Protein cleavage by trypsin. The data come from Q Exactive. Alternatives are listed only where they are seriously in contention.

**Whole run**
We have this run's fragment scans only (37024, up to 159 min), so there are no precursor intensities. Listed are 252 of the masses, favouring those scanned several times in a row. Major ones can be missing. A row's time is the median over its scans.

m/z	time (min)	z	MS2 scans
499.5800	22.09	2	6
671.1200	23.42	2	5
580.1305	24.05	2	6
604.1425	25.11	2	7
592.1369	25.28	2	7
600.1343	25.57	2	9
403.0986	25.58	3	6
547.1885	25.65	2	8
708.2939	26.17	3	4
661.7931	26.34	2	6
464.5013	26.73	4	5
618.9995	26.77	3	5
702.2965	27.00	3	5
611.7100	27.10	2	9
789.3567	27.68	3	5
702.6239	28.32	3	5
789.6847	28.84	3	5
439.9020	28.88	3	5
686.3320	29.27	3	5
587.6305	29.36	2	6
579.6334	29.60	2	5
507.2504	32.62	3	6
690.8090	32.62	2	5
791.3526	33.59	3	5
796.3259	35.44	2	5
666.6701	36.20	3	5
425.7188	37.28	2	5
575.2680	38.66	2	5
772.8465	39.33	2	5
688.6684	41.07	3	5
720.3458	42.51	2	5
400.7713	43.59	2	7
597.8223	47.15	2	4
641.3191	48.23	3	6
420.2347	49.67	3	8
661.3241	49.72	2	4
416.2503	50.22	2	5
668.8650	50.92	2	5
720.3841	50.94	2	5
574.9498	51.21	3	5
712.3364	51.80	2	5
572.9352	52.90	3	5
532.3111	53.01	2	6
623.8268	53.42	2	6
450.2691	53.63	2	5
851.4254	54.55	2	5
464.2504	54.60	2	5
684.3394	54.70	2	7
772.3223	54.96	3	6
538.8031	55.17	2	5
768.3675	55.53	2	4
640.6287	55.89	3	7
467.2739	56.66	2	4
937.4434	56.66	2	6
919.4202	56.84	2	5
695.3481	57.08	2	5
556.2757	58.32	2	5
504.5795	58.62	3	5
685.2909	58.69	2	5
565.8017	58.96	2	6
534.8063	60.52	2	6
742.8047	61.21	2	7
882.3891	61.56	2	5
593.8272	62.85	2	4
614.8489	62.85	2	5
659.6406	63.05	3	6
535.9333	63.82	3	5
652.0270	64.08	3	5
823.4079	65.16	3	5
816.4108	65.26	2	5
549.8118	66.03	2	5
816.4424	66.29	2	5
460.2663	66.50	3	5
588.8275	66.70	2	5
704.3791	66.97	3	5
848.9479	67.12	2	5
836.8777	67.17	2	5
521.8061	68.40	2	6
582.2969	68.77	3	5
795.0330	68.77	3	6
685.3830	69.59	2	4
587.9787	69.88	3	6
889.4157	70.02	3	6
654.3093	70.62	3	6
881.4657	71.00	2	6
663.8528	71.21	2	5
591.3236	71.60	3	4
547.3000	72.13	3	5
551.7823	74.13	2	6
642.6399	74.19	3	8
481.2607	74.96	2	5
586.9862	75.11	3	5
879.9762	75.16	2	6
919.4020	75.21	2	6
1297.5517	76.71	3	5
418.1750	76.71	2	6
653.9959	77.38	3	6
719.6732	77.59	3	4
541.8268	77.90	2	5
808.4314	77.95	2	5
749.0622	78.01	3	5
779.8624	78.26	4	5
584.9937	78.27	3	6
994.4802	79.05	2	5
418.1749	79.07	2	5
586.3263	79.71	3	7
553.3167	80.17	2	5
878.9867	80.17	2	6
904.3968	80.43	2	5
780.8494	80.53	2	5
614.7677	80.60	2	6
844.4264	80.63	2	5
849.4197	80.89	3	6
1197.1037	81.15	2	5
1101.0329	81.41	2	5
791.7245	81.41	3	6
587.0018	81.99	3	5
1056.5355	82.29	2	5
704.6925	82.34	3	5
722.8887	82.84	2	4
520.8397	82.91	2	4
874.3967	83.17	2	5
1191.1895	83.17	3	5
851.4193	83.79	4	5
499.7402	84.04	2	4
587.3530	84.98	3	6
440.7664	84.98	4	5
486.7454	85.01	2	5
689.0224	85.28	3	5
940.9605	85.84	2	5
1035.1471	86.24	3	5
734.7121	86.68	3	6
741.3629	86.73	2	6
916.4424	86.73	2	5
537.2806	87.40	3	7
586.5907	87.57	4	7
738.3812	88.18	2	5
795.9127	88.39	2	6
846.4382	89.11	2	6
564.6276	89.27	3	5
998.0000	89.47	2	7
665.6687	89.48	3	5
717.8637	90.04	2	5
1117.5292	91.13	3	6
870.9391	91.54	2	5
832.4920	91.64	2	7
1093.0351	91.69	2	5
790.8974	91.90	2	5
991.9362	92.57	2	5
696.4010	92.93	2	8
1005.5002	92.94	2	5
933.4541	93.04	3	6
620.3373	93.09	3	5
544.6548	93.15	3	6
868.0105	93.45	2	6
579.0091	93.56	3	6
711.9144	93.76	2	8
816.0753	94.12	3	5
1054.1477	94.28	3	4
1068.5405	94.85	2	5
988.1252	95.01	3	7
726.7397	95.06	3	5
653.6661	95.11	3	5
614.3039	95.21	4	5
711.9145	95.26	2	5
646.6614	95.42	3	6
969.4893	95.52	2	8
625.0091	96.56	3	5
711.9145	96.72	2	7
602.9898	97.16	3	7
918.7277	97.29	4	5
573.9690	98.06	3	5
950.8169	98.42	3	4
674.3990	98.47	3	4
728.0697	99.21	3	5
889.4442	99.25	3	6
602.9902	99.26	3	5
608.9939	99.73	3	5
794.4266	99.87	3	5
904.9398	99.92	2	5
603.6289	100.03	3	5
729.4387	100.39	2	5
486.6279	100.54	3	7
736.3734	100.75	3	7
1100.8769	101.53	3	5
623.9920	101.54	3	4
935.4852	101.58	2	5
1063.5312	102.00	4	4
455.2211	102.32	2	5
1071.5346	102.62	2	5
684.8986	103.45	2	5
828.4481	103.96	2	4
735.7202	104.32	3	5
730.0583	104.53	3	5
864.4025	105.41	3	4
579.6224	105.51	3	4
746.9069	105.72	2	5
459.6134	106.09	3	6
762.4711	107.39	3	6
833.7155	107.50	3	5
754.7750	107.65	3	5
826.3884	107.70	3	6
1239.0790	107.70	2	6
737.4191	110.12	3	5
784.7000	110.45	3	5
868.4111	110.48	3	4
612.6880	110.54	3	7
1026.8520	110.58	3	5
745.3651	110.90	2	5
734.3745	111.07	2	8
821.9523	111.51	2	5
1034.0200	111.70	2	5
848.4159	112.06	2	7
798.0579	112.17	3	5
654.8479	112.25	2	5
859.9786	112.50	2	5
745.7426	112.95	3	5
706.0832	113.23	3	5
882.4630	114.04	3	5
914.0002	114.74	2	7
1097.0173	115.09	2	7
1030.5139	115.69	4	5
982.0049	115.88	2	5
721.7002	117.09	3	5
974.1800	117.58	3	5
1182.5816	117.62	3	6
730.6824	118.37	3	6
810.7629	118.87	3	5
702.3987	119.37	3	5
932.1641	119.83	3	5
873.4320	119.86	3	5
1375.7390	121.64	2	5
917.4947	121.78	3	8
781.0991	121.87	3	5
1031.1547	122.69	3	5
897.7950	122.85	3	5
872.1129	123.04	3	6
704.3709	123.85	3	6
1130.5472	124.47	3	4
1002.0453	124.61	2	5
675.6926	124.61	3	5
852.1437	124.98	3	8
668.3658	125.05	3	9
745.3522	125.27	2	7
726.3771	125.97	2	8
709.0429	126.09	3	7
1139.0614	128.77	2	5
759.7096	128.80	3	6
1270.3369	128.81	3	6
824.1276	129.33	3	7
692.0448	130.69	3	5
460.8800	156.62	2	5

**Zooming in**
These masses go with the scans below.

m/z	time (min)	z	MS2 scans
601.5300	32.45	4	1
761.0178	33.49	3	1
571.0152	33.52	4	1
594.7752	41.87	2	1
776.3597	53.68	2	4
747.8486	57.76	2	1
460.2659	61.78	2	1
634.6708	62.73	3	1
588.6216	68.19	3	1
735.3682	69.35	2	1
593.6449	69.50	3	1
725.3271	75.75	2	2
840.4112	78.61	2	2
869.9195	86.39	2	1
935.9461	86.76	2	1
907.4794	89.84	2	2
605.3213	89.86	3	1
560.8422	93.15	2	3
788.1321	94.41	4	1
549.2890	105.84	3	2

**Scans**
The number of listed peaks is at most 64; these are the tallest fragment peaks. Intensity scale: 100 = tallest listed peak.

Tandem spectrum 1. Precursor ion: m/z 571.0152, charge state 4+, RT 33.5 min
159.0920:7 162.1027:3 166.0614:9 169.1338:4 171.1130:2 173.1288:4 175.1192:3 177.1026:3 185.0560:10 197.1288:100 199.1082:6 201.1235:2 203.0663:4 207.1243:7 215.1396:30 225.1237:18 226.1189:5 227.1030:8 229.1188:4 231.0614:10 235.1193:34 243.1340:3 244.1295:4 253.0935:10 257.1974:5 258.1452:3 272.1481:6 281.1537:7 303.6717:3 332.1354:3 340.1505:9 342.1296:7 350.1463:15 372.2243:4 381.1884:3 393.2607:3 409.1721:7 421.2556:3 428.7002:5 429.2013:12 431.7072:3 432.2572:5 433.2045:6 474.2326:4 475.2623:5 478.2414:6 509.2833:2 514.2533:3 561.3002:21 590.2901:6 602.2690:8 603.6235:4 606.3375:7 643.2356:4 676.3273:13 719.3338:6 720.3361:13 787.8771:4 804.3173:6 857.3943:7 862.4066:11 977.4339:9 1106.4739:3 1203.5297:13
Sequence: EIDDPHDKKPEDWDEREK
Confidence: 99%
Close rivals: none found
Identified fragments:
159.0920	Imm-W
215.1396	a2
225.1237	b2-H2O
243.1340	b2
258.1452	y2-H2O
272.1481	y4-H2O++
281.1537	y4++
340.1505	b3-H2O
342.1296	internal PED
350.1463	internal DPH
372.2243	internal DKK
381.1884	internal HDK
431.7072	y6++
432.2572	y3
478.2414	internal PHDK
509.2833	internal HDKK
561.3002	y4
602.2690	y9++
603.6235	y14+++
606.3375	internal PHDKK
643.2356	internal PEDWD
676.3273	y5
787.8771	y12++
804.3173	b7-H2O
862.4066	y6
977.4339	y7
1106.4739	y8
1203.5297	y9
Apparently also in the isolation window: LGIHEDSVNR, charge 2, m/z 570.29; its peaks: b2 171.1130, y1 175.1192, b4 421.2556, y4 475.2623, y5 590.2901, y6 719.3338

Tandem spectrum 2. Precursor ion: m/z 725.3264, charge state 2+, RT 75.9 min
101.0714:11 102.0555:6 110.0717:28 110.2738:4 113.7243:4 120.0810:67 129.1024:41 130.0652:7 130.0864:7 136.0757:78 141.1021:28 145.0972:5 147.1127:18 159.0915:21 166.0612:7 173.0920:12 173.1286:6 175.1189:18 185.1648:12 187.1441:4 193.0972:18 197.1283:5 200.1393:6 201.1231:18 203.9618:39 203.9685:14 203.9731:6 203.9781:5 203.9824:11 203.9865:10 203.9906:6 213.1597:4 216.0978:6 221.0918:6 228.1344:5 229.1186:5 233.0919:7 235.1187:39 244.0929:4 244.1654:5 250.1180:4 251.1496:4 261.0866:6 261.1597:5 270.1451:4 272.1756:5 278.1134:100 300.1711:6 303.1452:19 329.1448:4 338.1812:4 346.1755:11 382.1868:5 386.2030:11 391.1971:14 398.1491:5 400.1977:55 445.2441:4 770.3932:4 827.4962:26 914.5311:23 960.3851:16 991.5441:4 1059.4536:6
Sequence: none found

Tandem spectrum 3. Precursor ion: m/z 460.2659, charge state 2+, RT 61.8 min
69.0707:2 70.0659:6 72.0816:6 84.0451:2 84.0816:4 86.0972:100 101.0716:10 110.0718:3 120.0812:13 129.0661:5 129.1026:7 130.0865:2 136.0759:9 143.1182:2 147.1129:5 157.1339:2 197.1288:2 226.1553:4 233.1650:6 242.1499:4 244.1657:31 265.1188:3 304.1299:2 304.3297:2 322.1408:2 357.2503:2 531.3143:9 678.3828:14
Sequence: GAIFSSLPK
Confidence: 95%
Close rivals: none found
Identified fragments:
70.0659	Imm-P
84.0816	Imm-K-NH3
86.0972	Imm-L/I
101.0716	a2
120.0812	Imm-F
129.0661	b2
129.1026	y1-H2O
130.0865	y1-NH3
147.1129	y1
226.1553	y2-H2O
242.1499	b3
244.1657	y2
304.1299	internal FSS-H2O
322.1408	internal FSS
357.2503	y3
531.3143	y5
678.3828	y6

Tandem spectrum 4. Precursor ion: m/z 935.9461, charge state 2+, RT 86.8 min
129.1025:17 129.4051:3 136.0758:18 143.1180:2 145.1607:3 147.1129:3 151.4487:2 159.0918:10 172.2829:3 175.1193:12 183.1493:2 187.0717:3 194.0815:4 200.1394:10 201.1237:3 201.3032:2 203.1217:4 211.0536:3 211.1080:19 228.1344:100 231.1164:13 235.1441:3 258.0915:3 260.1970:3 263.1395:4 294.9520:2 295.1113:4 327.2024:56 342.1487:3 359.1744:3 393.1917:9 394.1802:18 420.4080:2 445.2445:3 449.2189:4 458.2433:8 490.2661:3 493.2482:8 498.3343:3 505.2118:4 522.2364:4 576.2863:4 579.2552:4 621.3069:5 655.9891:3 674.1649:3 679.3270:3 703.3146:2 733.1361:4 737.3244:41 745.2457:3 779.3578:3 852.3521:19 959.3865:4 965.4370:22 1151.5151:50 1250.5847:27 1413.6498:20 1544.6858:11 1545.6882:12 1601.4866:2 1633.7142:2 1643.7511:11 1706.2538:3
Sequence: VQVMYVWIDGTGESMR
Confidence: 99%
Close rivals: none found
Identified fragments:
136.0758	Imm-Y
159.0918	Imm-W
175.1193	y1
187.0717	internal GE
200.1394	a2
203.1217	internal VM-CO
211.1080	b2-NH3
228.1344	b2
231.1164	internal VM
235.1441	internal YV-CO
263.1395	internal YV
295.1113	internal MY
327.2024	b3
359.1744	internal QVM
393.1917	y3
394.1802	internal VMY
449.2189	internal YVW
458.2433	b4
493.2482	internal VMYV
505.2118	y4-NH3
522.2364	y4
579.2552	y5
621.3069	b5
737.3244	y7
852.3521	y8
965.4370	y9
1151.5151	y10
1250.5847	y11
1413.6498	y12
1544.6858	y13
1545.6882	y13 iso1
1643.7511	y14

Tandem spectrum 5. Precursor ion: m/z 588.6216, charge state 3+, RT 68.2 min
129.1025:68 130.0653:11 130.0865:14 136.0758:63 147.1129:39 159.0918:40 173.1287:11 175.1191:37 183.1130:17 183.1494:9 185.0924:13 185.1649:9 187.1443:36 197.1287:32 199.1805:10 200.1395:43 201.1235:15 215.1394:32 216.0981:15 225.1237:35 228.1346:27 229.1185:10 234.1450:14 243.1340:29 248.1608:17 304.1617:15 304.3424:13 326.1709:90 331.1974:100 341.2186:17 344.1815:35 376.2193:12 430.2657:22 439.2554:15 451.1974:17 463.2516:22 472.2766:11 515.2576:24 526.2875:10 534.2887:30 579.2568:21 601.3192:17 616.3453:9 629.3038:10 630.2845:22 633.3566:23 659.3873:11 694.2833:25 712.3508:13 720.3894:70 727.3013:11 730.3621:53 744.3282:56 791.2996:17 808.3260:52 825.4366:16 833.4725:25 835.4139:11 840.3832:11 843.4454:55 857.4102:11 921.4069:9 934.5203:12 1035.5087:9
Sequence: KTELEELLNDQM[Oxidation]ER
Confidence: 99%
Close rivals: none found
Identified fragments:
175.1191	y1
304.1617	y2
326.1709	internal TEL-H2O
331.1974	a3
341.2186	internal LLN
344.1815	internal TEL
451.1974	y3
472.2766	b4
515.2576	y4-CH4SO
579.2568	y4
601.3192	b5
630.2845	y5-CH4SO
694.2833	y5
712.3508	b6-H2O
730.3621	b6
744.3282	y6-CH4SO
791.2996	y6-NH3
808.3260	y6
825.4366	b7-H2O
843.4454	b7
857.4102	y7-CH4SO
921.4069	y7

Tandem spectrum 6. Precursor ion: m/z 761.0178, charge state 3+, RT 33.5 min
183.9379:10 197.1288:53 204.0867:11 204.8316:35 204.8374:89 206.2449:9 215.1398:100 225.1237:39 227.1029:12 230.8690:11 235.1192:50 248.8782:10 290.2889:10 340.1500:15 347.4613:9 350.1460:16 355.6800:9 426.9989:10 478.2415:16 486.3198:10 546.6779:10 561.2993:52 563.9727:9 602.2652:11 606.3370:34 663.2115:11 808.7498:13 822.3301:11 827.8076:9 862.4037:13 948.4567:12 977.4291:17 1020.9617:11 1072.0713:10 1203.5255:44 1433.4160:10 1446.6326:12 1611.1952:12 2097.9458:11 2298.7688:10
The same neutral mass as scan 1, in a different charge state and at about the same time. Shared peaks include that scan's y4, y6, y7, y9 and y9++.
Sequence: EIDDPHDKKPEDWDEREK
Confidence: 90%
Close rivals: none found
Identified fragments:
215.1398	a2
225.1237	b2-H2O
340.1500	b3-H2O
350.1460	internal DPH
478.2415	internal PHDK
561.2993	y4
602.2652	y9++
606.3370	internal PHDKK
822.3301	b7
862.4037	y6
977.4291	y7
1203.5255	y9

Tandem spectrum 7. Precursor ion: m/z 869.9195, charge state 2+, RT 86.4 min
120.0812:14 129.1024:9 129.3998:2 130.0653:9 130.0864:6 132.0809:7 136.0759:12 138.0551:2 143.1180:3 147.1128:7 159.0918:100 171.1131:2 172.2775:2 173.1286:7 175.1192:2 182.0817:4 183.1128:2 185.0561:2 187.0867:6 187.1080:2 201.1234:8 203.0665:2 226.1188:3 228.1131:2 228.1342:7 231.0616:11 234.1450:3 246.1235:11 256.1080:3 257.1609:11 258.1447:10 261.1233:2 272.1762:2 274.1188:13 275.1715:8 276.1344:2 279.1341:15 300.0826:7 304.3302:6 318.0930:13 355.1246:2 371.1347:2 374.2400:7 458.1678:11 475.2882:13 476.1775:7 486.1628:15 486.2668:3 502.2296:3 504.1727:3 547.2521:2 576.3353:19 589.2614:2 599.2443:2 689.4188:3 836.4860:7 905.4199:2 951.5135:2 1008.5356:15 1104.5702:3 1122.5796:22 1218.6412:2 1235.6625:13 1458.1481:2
Sequence: DDSWLNGDFITTVQK
Confidence: 99%
Close rivals: none found
Identified fragments:
120.0812	Imm-F
129.1024	y1-H2O
130.0864	y1-NH3
147.1128	y1
159.0918	Imm-W
173.1286	internal TV-CO
183.1128	internal TV-H2O
201.1234	internal TV
203.0665	a2
228.1342	internal LN
231.0616	b2
246.1235	internal SW-CO
256.1080	internal SW-H2O
257.1609	y2-H2O
258.1447	y2-NH3
274.1188	internal SW
275.1715	y2
300.0826	b3-H2O
318.0930	b3
374.2400	y3
475.2882	y4
476.1775	a4
486.1628	b4-H2O
502.2296	internal DSWL
504.1727	b4
576.3353	y5
599.2443	b5-H2O
689.4188	y6
836.4860	y7
951.5135	y8
1008.5356	y9
1104.5702	y10-H2O
1122.5796	y10
1218.6412	y11-NH3
1235.6625	y11

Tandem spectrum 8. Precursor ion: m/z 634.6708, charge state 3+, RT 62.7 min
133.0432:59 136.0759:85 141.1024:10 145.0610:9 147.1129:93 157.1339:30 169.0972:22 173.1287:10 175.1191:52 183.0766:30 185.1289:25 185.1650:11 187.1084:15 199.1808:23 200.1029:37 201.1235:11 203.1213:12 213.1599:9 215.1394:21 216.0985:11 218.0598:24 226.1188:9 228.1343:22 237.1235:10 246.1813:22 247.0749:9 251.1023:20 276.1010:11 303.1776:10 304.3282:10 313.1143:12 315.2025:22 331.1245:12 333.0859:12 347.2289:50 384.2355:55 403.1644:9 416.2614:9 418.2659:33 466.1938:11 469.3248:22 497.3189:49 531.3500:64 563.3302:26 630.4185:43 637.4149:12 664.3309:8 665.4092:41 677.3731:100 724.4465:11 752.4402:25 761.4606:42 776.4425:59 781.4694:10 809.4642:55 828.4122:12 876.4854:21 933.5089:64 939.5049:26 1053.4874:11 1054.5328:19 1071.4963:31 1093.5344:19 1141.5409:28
Sequence: LNRLPASGC[Carbamidomethyl]GDMVLATVK
Confidence: 99%
Close rivals: none found
Identified fragments:
133.0432	Imm-C(cam)
141.1024	internal PA-CO
145.0610	internal SG
147.1129	y1
157.1339	internal LA-CO
169.0972	internal PA
185.1289	internal LA
185.1650	internal VL-CO
201.1235	y4-NH3++
213.1599	internal VL
216.0985	internal ASG
218.0598	internal GC[Carbamidomethyl]
228.1343	b2
246.1813	y2
247.0749	internal DM
333.0859	internal C[Carbamidomethyl]GD
347.2289	y3
384.2355	b3
403.1644	internal GDMV
418.2659	y4
469.3248	a4
497.3189	b4
531.3500	y5
630.4185	y6
637.4149	a6
665.4092	b6
724.4465	a7
752.4402	b7
761.4606	y7
781.4694	a8
809.4642	b8
876.4854	y8
933.5089	y9
1093.5344	y10
1141.5409	b11

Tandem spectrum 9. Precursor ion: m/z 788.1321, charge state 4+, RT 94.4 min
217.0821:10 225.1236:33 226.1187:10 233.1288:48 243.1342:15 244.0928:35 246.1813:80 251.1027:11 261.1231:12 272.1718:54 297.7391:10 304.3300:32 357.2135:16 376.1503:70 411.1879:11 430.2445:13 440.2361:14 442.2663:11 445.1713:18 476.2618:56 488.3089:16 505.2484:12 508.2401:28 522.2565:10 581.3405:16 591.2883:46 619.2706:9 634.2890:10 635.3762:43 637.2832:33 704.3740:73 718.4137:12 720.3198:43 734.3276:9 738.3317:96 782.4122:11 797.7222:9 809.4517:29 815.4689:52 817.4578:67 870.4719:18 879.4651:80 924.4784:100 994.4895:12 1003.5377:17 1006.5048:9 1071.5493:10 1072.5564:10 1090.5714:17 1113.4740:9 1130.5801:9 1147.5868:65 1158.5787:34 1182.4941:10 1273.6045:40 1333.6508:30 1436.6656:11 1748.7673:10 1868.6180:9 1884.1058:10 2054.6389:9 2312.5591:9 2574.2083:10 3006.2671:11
Sequence: TDKYETPYDSFPVRLDLDDPM[Oxidation]FLEVK
Confidence: 90%
Close rivals: none found
Identified fragments:
217.0821	b2
246.1813	y2
357.2135	y3-H2O
376.1503	internal PYD
440.2361	y7++
488.3089	y4
505.2484	internal PM[Oxidation]FL
508.2401	b4
522.2565	internal KYET
581.3405	internal PVRLD
619.2706	b5-H2O
634.2890	internal PM[Oxidation]FLE
635.3762	y5
637.2832	b5
718.4137	y6-CH4SO
720.3198	b6-H2O
738.3317	b6
782.4122	y6
815.4689	y7-CH4SO
879.4651	y7
994.4895	y8
1113.4740	b9
1182.4941	b10-H2O
Apparently also in the isolation window: ELGEGSWLLDGFPR, charge 2, m/z 788.40; its peaks: b2 243.1342, y2 272.1718, y4 476.2618, y5 591.2883, y6 704.3740, y7 817.4578, y8 1003.5377, y9 1090.5714, y10 1147.5868, y12 1333.6508

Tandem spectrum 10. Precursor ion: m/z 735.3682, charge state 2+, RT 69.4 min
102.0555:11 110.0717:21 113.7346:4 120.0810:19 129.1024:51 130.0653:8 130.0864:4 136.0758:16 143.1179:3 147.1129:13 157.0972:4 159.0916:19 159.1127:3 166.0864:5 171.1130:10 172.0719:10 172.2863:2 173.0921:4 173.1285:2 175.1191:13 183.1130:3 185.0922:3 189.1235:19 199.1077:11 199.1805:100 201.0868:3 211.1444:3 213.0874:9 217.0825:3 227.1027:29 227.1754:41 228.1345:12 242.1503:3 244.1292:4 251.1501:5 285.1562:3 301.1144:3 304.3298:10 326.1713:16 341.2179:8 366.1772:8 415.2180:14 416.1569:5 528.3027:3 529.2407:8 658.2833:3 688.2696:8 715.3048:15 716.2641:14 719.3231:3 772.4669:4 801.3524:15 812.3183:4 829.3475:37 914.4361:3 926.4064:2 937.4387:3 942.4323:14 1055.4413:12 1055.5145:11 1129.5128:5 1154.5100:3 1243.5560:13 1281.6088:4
Sequence: ILNGEYDHLPEVA
Confidence: 65%
Close rivals: none found
Identified fragments:
102.0555	Imm-E
110.0717	Imm-H
136.0758	Imm-Y
171.1130	y2-H2O
189.1235	y2
199.1805	a2
227.1754	b2
285.1562	internal LNG
301.1144	internal NGE
326.1713	internal PEV
341.2179	b3
366.1772	internal DHL
415.2180	y4
416.1569	internal YDH
528.3027	y5
529.2407	internal YDHL
914.4361	a8
942.4323	b8
1055.5145	b9
1129.5128	y10
1243.5560	y11
1281.6088	b11

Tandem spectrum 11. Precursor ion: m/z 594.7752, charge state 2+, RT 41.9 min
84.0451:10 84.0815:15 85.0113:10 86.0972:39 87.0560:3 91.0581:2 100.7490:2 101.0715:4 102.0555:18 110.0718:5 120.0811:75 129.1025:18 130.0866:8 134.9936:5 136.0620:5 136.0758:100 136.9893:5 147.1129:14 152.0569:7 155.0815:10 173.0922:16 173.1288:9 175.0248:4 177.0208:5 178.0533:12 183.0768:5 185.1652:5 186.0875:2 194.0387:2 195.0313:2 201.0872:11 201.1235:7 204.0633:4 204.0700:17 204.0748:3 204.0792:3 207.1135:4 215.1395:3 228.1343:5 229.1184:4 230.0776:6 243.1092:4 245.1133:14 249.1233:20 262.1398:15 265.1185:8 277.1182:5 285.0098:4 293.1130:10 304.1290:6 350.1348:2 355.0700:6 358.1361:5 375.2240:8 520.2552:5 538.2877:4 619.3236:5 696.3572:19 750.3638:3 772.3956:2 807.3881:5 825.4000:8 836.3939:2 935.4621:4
Sequence: EAYEGTYIDK
Confidence: 99%
Close rivals: none found
Identified fragments:
84.0451	Imm-E-H2O
84.0815	Imm-K-NH3
86.0972	Imm-L/I
102.0555	a1
129.1025	y1-H2O
130.0866	y1-NH3
136.0758	Imm-Y
147.1129	y1
173.0922	a2
183.0768	b2-H2O
201.0872	b2
201.1235	internal ID-CO
229.1184	internal ID
245.1133	y2-NH3
262.1398	y2
265.1185	internal TY
293.1130	internal YE
350.1348	internal YEG
375.2240	y3
538.2877	y4
696.3572	y6
807.3881	y7-H2O
825.4000	y7

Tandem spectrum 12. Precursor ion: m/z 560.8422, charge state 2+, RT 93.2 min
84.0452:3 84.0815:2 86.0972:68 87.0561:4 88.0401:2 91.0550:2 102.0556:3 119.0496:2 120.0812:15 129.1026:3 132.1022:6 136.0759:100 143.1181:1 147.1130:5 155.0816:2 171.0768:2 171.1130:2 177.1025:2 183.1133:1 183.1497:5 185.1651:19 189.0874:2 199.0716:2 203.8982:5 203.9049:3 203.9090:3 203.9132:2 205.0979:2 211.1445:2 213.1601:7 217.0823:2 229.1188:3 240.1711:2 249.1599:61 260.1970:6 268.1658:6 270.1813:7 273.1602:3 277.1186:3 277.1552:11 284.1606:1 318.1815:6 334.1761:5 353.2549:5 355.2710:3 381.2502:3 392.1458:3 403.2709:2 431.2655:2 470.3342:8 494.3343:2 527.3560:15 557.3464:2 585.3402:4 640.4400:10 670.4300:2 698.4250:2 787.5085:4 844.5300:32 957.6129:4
Sequence: YLGFLGPILK
Confidence: 99%
Close rivals: none found
Identified fragments:
84.0815	Imm-K-NH3
86.0972	Imm-L/I
120.0812	Imm-F
129.1026	y1-H2O
136.0759	Imm-Y
143.1181	internal LG-CO
147.1130	y1
155.0816	internal GP
171.1130	internal LG
177.1025	internal GF-CO
183.1497	internal PI-CO
205.0979	internal GF
211.1445	internal PI
249.1599	a2
260.1970	y2
268.1658	internal LGP
277.1552	b2
318.1815	internal LGF
334.1761	b3
355.2710	y3-H2O
381.2502	internal LGPI
431.2655	internal LGFL
470.3342	y4
527.3560	y5
640.4400	y6
787.5085	y7
844.5300	y8
957.6129	y9

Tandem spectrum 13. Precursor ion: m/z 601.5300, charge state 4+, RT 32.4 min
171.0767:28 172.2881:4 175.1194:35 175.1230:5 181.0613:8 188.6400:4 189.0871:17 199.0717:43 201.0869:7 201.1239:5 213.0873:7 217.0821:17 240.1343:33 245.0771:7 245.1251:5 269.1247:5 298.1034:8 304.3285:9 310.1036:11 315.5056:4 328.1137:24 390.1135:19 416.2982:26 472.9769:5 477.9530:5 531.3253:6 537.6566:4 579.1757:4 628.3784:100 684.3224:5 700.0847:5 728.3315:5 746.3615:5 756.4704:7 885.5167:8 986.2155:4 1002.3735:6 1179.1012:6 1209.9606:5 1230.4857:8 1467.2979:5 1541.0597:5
Sequence: ESEADEENRN[Deamidated]EDVEKPDLKR
Confidence: 45%
Close rivals: ESEADEEN[Deamidated]RNEDVEKPDLKR (confidence 40%)
Identified fragments (first sequence):
175.1194	y1
189.0871	a2
199.0717	b2-H2O
201.0869	internal EA
213.0873	internal PD
217.0821	b2
245.0771	internal DE
328.1137	b3-H2O
416.2982	y3
531.3253	y4
628.3784	y5
756.4704	y6
885.5167	y7

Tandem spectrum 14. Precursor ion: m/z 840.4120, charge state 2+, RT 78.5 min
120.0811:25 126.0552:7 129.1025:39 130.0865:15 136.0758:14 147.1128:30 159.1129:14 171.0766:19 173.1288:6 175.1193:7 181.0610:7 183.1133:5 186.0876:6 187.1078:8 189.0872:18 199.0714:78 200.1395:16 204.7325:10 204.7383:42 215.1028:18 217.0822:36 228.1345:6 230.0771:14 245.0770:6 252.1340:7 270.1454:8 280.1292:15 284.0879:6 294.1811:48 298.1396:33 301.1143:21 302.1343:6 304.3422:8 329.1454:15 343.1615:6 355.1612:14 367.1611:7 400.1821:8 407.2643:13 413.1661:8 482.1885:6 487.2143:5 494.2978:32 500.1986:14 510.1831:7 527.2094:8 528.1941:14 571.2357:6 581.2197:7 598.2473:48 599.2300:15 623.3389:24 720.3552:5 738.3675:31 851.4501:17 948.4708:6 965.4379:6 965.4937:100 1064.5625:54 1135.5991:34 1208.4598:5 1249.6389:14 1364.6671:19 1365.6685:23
Sequence: ESVDNAVNLDESLFK
Confidence: 99%
Close rivals: none found
Identified fragments:
120.0811	Imm-F
129.1025	y1-H2O
130.0865	y1-NH3
147.1128	y1
159.1129	internal SV-CO
186.0876	internal NA
187.1078	internal SV
189.0872	a2
199.0714	b2-H2O
200.1395	internal NL-CO
215.1028	internal VD
217.0822	b2
228.1345	internal NL
230.0771	internal DN
245.0770	internal DE
294.1811	y2
298.1396	b3-H2O
301.1143	internal DNA
302.1343	internal SVD
329.1454	internal VDN
343.1615	internal NLD
400.1821	internal VDNA
407.2643	y3
413.1661	b4-H2O
494.2978	y4
527.2094	b5-H2O
528.1941	b5-NH3
598.2473	b6-H2O
599.2300	b6-NH3
623.3389	y5
720.3552	y6-H2O
738.3675	y6
851.4501	y7
948.4708	y8-NH3
965.4937	y8
1064.5625	y9
1135.5991	y10
1249.6389	y11
1364.6671	y12
1365.6685	y12 iso1

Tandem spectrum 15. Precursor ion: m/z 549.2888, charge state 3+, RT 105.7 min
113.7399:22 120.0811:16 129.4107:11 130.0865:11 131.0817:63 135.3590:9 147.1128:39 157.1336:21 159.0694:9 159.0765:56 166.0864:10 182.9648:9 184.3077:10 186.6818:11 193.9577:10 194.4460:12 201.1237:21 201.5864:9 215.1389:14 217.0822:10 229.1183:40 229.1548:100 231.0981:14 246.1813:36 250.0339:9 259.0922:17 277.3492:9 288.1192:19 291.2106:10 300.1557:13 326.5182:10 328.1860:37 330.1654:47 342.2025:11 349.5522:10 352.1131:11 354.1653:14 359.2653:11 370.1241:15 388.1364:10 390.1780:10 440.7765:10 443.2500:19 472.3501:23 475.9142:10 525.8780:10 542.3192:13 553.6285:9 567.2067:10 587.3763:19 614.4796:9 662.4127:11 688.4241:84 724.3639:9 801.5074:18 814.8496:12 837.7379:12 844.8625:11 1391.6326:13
Sequence: SAEEELDALTDLLVK
Confidence: 99%
Close rivals: none found
Identified fragments:
130.0865	y1-NH3
131.0817	a2
147.1128	y1
159.0765	b2
201.1237	internal LD-CO
215.1389	internal LT
217.0822	internal TD
229.1183	internal LD
229.1548	y2-NH3
231.0981	internal EE-CO
246.1813	y2
259.0922	internal EE
288.1192	b3
300.1557	internal LDA
330.1654	internal LTD
342.2025	internal DLL
359.2653	y3
370.1241	internal EEE-H2O
388.1364	internal EEE
443.2500	internal LTDL
472.3501	y4
542.3192	y10-NH3++
587.3763	y5
688.4241	y6
801.5074	y7

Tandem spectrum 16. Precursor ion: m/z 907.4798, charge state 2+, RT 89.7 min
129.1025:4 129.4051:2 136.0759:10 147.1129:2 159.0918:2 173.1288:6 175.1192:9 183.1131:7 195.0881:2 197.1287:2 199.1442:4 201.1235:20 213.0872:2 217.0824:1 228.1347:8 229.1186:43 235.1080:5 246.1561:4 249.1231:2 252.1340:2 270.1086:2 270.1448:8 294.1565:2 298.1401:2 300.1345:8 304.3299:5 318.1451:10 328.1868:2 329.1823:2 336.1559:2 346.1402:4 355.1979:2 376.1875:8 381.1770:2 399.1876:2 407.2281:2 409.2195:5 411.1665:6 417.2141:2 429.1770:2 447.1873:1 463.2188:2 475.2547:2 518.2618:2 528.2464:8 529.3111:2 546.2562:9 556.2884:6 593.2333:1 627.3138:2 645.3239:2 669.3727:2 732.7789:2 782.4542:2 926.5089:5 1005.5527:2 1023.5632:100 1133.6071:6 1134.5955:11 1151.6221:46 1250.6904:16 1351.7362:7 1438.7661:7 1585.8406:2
Sequence: VEFSTVQPSGLLFYAR
Confidence: 99%
Close rivals: none found
Identified fragments:
136.0759	Imm-Y
175.1192	y1
201.1235	a2
228.1347	internal VQ
229.1186	b2
235.1080	internal FS
246.1561	y2
318.1451	internal FST-H2O
329.1823	internal TVQ
336.1559	internal FST
355.1979	internal PSGL
376.1875	b3
409.2195	y3
463.2188	b4
546.2562	b5-H2O
556.2884	y4
645.3239	b6-H2O
669.3727	y5
782.4542	y6
926.5089	y8
1005.5527	y9-H2O
1023.5632	y9
1133.6071	y10-H2O
1134.5955	y10-NH3
1151.6221	y10
1250.6904	y11
1351.7362	y12
1438.7661	y13
1585.8406	y14

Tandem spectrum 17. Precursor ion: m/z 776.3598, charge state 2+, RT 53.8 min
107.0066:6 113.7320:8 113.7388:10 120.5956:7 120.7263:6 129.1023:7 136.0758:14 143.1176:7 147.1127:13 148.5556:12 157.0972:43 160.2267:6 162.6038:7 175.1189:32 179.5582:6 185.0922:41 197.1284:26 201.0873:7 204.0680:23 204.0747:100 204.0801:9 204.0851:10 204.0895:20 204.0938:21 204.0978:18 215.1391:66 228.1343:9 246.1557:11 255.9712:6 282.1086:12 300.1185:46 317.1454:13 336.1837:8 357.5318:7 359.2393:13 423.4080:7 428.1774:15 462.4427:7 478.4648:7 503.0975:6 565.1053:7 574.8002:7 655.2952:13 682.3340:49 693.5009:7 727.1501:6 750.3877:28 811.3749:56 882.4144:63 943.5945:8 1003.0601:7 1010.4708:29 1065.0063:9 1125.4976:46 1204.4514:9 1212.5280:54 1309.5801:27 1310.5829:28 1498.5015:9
Sequence: ELPSDQAEYC[Carbamidomethyl]IAR
Confidence: 99%
Close rivals: none found
Identified fragments:
136.0758	Imm-Y
157.0972	internal PS-CO
175.1189	y1
185.0922	internal PS
201.0873	internal AE
215.1391	a2
246.1557	y2
282.1086	internal PSD-H2O
300.1185	internal PSD
359.2393	y3
428.1774	internal PSDQ
655.2952	y11++
682.3340	y5
811.3749	y6
882.4144	y7
1010.4708	y8
1125.4976	y9
1212.5280	y10
1309.5801	y11
1310.5829	y11 iso1

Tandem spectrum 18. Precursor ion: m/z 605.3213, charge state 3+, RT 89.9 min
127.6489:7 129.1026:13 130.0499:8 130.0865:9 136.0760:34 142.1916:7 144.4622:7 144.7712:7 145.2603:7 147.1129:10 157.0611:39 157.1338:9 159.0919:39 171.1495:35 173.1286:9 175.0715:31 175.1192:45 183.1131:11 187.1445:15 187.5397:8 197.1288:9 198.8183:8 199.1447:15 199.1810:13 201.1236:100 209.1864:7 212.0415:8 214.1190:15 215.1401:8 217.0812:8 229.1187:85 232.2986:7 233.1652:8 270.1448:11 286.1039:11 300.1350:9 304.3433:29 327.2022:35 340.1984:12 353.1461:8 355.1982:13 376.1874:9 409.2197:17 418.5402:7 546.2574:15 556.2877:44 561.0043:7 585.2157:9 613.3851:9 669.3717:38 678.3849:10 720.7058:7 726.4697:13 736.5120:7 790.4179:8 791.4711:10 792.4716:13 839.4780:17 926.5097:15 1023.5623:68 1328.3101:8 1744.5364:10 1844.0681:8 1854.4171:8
Same neutral mass as scan 16, in a different charge state and at about the same time. The peaks in common include scan 16's b2, b3, y1, y3, y4, y5, y8 and y9.
Sequence: VEFSTVQPSGLLFYAR
Confidence: 99%
Close rivals: none found
Identified fragments:
136.0760	Imm-Y
175.1192	y1
201.1236	a2
229.1187	b2
355.1982	internal PSGL
376.1874	b3
409.2197	y3
546.2574	b5-H2O
556.2877	y4
669.3717	y5
839.4780	y7
926.5097	y8
1023.5623	y9

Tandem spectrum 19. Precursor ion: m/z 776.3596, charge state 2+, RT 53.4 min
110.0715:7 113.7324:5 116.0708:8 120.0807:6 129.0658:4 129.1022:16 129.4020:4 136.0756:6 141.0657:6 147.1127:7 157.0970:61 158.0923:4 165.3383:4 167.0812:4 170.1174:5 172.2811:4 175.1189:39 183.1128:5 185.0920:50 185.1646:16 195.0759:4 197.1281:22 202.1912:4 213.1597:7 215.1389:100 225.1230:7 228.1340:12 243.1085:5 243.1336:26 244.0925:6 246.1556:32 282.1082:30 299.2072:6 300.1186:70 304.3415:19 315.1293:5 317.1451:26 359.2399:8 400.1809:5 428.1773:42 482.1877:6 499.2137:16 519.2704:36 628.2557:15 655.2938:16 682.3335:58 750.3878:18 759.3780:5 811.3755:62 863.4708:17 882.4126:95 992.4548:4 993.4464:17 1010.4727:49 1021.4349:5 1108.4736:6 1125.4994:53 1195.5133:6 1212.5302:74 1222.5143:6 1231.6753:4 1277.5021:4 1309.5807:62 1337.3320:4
Same precursor as scan 17 and at about the same time. Recurring here: scan 17's y5, y6, y7, y8, y9, y10, y11 and y11++.
Sequence: ELPSDQAEYC[Carbamidomethyl]IAR
Confidence: 99%
Close rivals: none found
Identified fragments:
136.0756	Imm-Y
157.0970	internal PS-CO
158.0923	y1-NH3
167.0812	internal PS-H2O
175.1189	y1
185.0920	internal PS
215.1389	a2
225.1230	b2-H2O
243.1336	b2
244.0925	internal DQ
246.1556	y2
282.1082	internal PSD-H2O
300.1186	internal PSD
315.1293	internal DQA
359.2399	y3
428.1773	internal PSDQ
499.2137	internal PSDQA
519.2704	y4
628.2557	internal PSDQAE
655.2938	y11++
682.3335	y5
811.3755	y6
882.4126	y7
992.4548	y8-H2O
993.4464	y8-NH3
1010.4727	y8
1108.4736	y9-NH3
1125.4994	y9
1195.5133	y10-NH3
1212.5302	y10
1309.5807	y11

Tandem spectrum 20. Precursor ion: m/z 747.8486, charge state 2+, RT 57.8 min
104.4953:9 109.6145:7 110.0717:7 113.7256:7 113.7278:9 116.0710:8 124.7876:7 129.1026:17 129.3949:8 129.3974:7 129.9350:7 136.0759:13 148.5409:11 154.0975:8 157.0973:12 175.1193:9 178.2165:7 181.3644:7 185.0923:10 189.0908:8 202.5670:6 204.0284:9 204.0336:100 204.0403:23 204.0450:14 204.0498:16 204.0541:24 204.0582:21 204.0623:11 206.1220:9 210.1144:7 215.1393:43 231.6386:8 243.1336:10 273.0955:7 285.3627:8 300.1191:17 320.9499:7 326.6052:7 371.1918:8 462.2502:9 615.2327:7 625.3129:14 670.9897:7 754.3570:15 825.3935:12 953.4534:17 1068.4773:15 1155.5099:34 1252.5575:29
Against scan 19, the neutral mass is about 57.02 Da lighter. Shared peaks include scan 19's b2 and y1. Moved by the same mass: that scan's y4 to 462.2502, y5 to 625.3129, y6 to 754.3570, y7 to 825.3935, y8 to 953.4534.
Sequence: ELPSDQAEYCIAR
Confidence: 99%
Close rivals: none found
Identified fragments:
136.0759	Imm-Y
175.1193	y1
215.1393	a2
243.1336	b2
300.1191	internal PSD
462.2502	y4
625.3129	y5
754.3570	y6
825.3935	y7
953.4534	y8
1068.4773	y9
1155.5099	y10
1252.5575	y11

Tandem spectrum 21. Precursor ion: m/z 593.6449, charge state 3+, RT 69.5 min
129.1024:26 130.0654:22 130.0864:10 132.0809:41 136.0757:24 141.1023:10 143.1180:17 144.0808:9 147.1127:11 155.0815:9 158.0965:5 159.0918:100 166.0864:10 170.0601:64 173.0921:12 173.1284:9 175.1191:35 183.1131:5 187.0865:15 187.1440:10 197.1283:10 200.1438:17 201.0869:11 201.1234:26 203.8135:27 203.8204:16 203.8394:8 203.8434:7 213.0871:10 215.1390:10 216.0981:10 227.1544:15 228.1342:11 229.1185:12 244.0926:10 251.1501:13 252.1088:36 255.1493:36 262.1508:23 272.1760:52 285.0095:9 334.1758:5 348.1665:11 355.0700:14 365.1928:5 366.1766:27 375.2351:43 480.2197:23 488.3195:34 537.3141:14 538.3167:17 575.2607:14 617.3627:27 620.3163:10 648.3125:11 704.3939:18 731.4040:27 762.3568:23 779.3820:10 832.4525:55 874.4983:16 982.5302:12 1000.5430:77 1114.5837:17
Sequence: WIDIHNPATNE[Methyl]VISR
Confidence: 40%
Close rivals: none found
Identified fragments:
159.0918	Imm-W
175.1191	y1
262.1508	y2
272.1760	a2
365.1928	internal IHN
366.1766	internal DIH
375.2351	y3
480.2197	internal DIHN
617.3627	y5
731.4040	y6
762.3568	b6-NH3
779.3820	b6
832.4525	y7
982.5302	y9-H2O
1000.5430	y9
1114.5837	y10

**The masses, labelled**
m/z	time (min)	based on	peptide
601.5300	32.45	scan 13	ESEADEENRN[Deamidated]EDVEKPDLKR (uncertain)
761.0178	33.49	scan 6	EIDDPHDKKPEDWDEREK
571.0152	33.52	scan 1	EIDDPHDKKPEDWDEREK
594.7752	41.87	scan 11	EAYEGTYIDK
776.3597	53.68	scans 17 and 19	ELPSDQAEYC[Carbamidomethyl]IAR
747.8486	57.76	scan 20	ELPSDQAEYCIAR
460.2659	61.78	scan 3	GAIFSSLPK
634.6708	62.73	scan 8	LNRLPASGC[Carbamidomethyl]GDMVLATVK
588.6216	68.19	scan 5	KTELEELLNDQM[Oxidation]ER
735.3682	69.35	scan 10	ILNGEYDHLPEVA (uncertain)
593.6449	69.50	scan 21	WIDIHNPATNE[Methyl]VISR (only a guess)
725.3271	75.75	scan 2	unknown
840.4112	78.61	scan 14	ESVDNAVNLDESLFK
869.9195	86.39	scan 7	DDSWLNGDFITTVQK
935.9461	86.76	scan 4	VQVMYVWIDGTGESMR
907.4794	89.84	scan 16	VEFSTVQPSGLLFYAR
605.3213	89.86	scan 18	VEFSTVQPSGLLFYAR
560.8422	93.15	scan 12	YLGFLGPILK
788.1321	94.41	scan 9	TDKYETPYDSFPVRLDLDDPM[Oxidation]FLEVK
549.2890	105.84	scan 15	SAEEELDALTDLLVK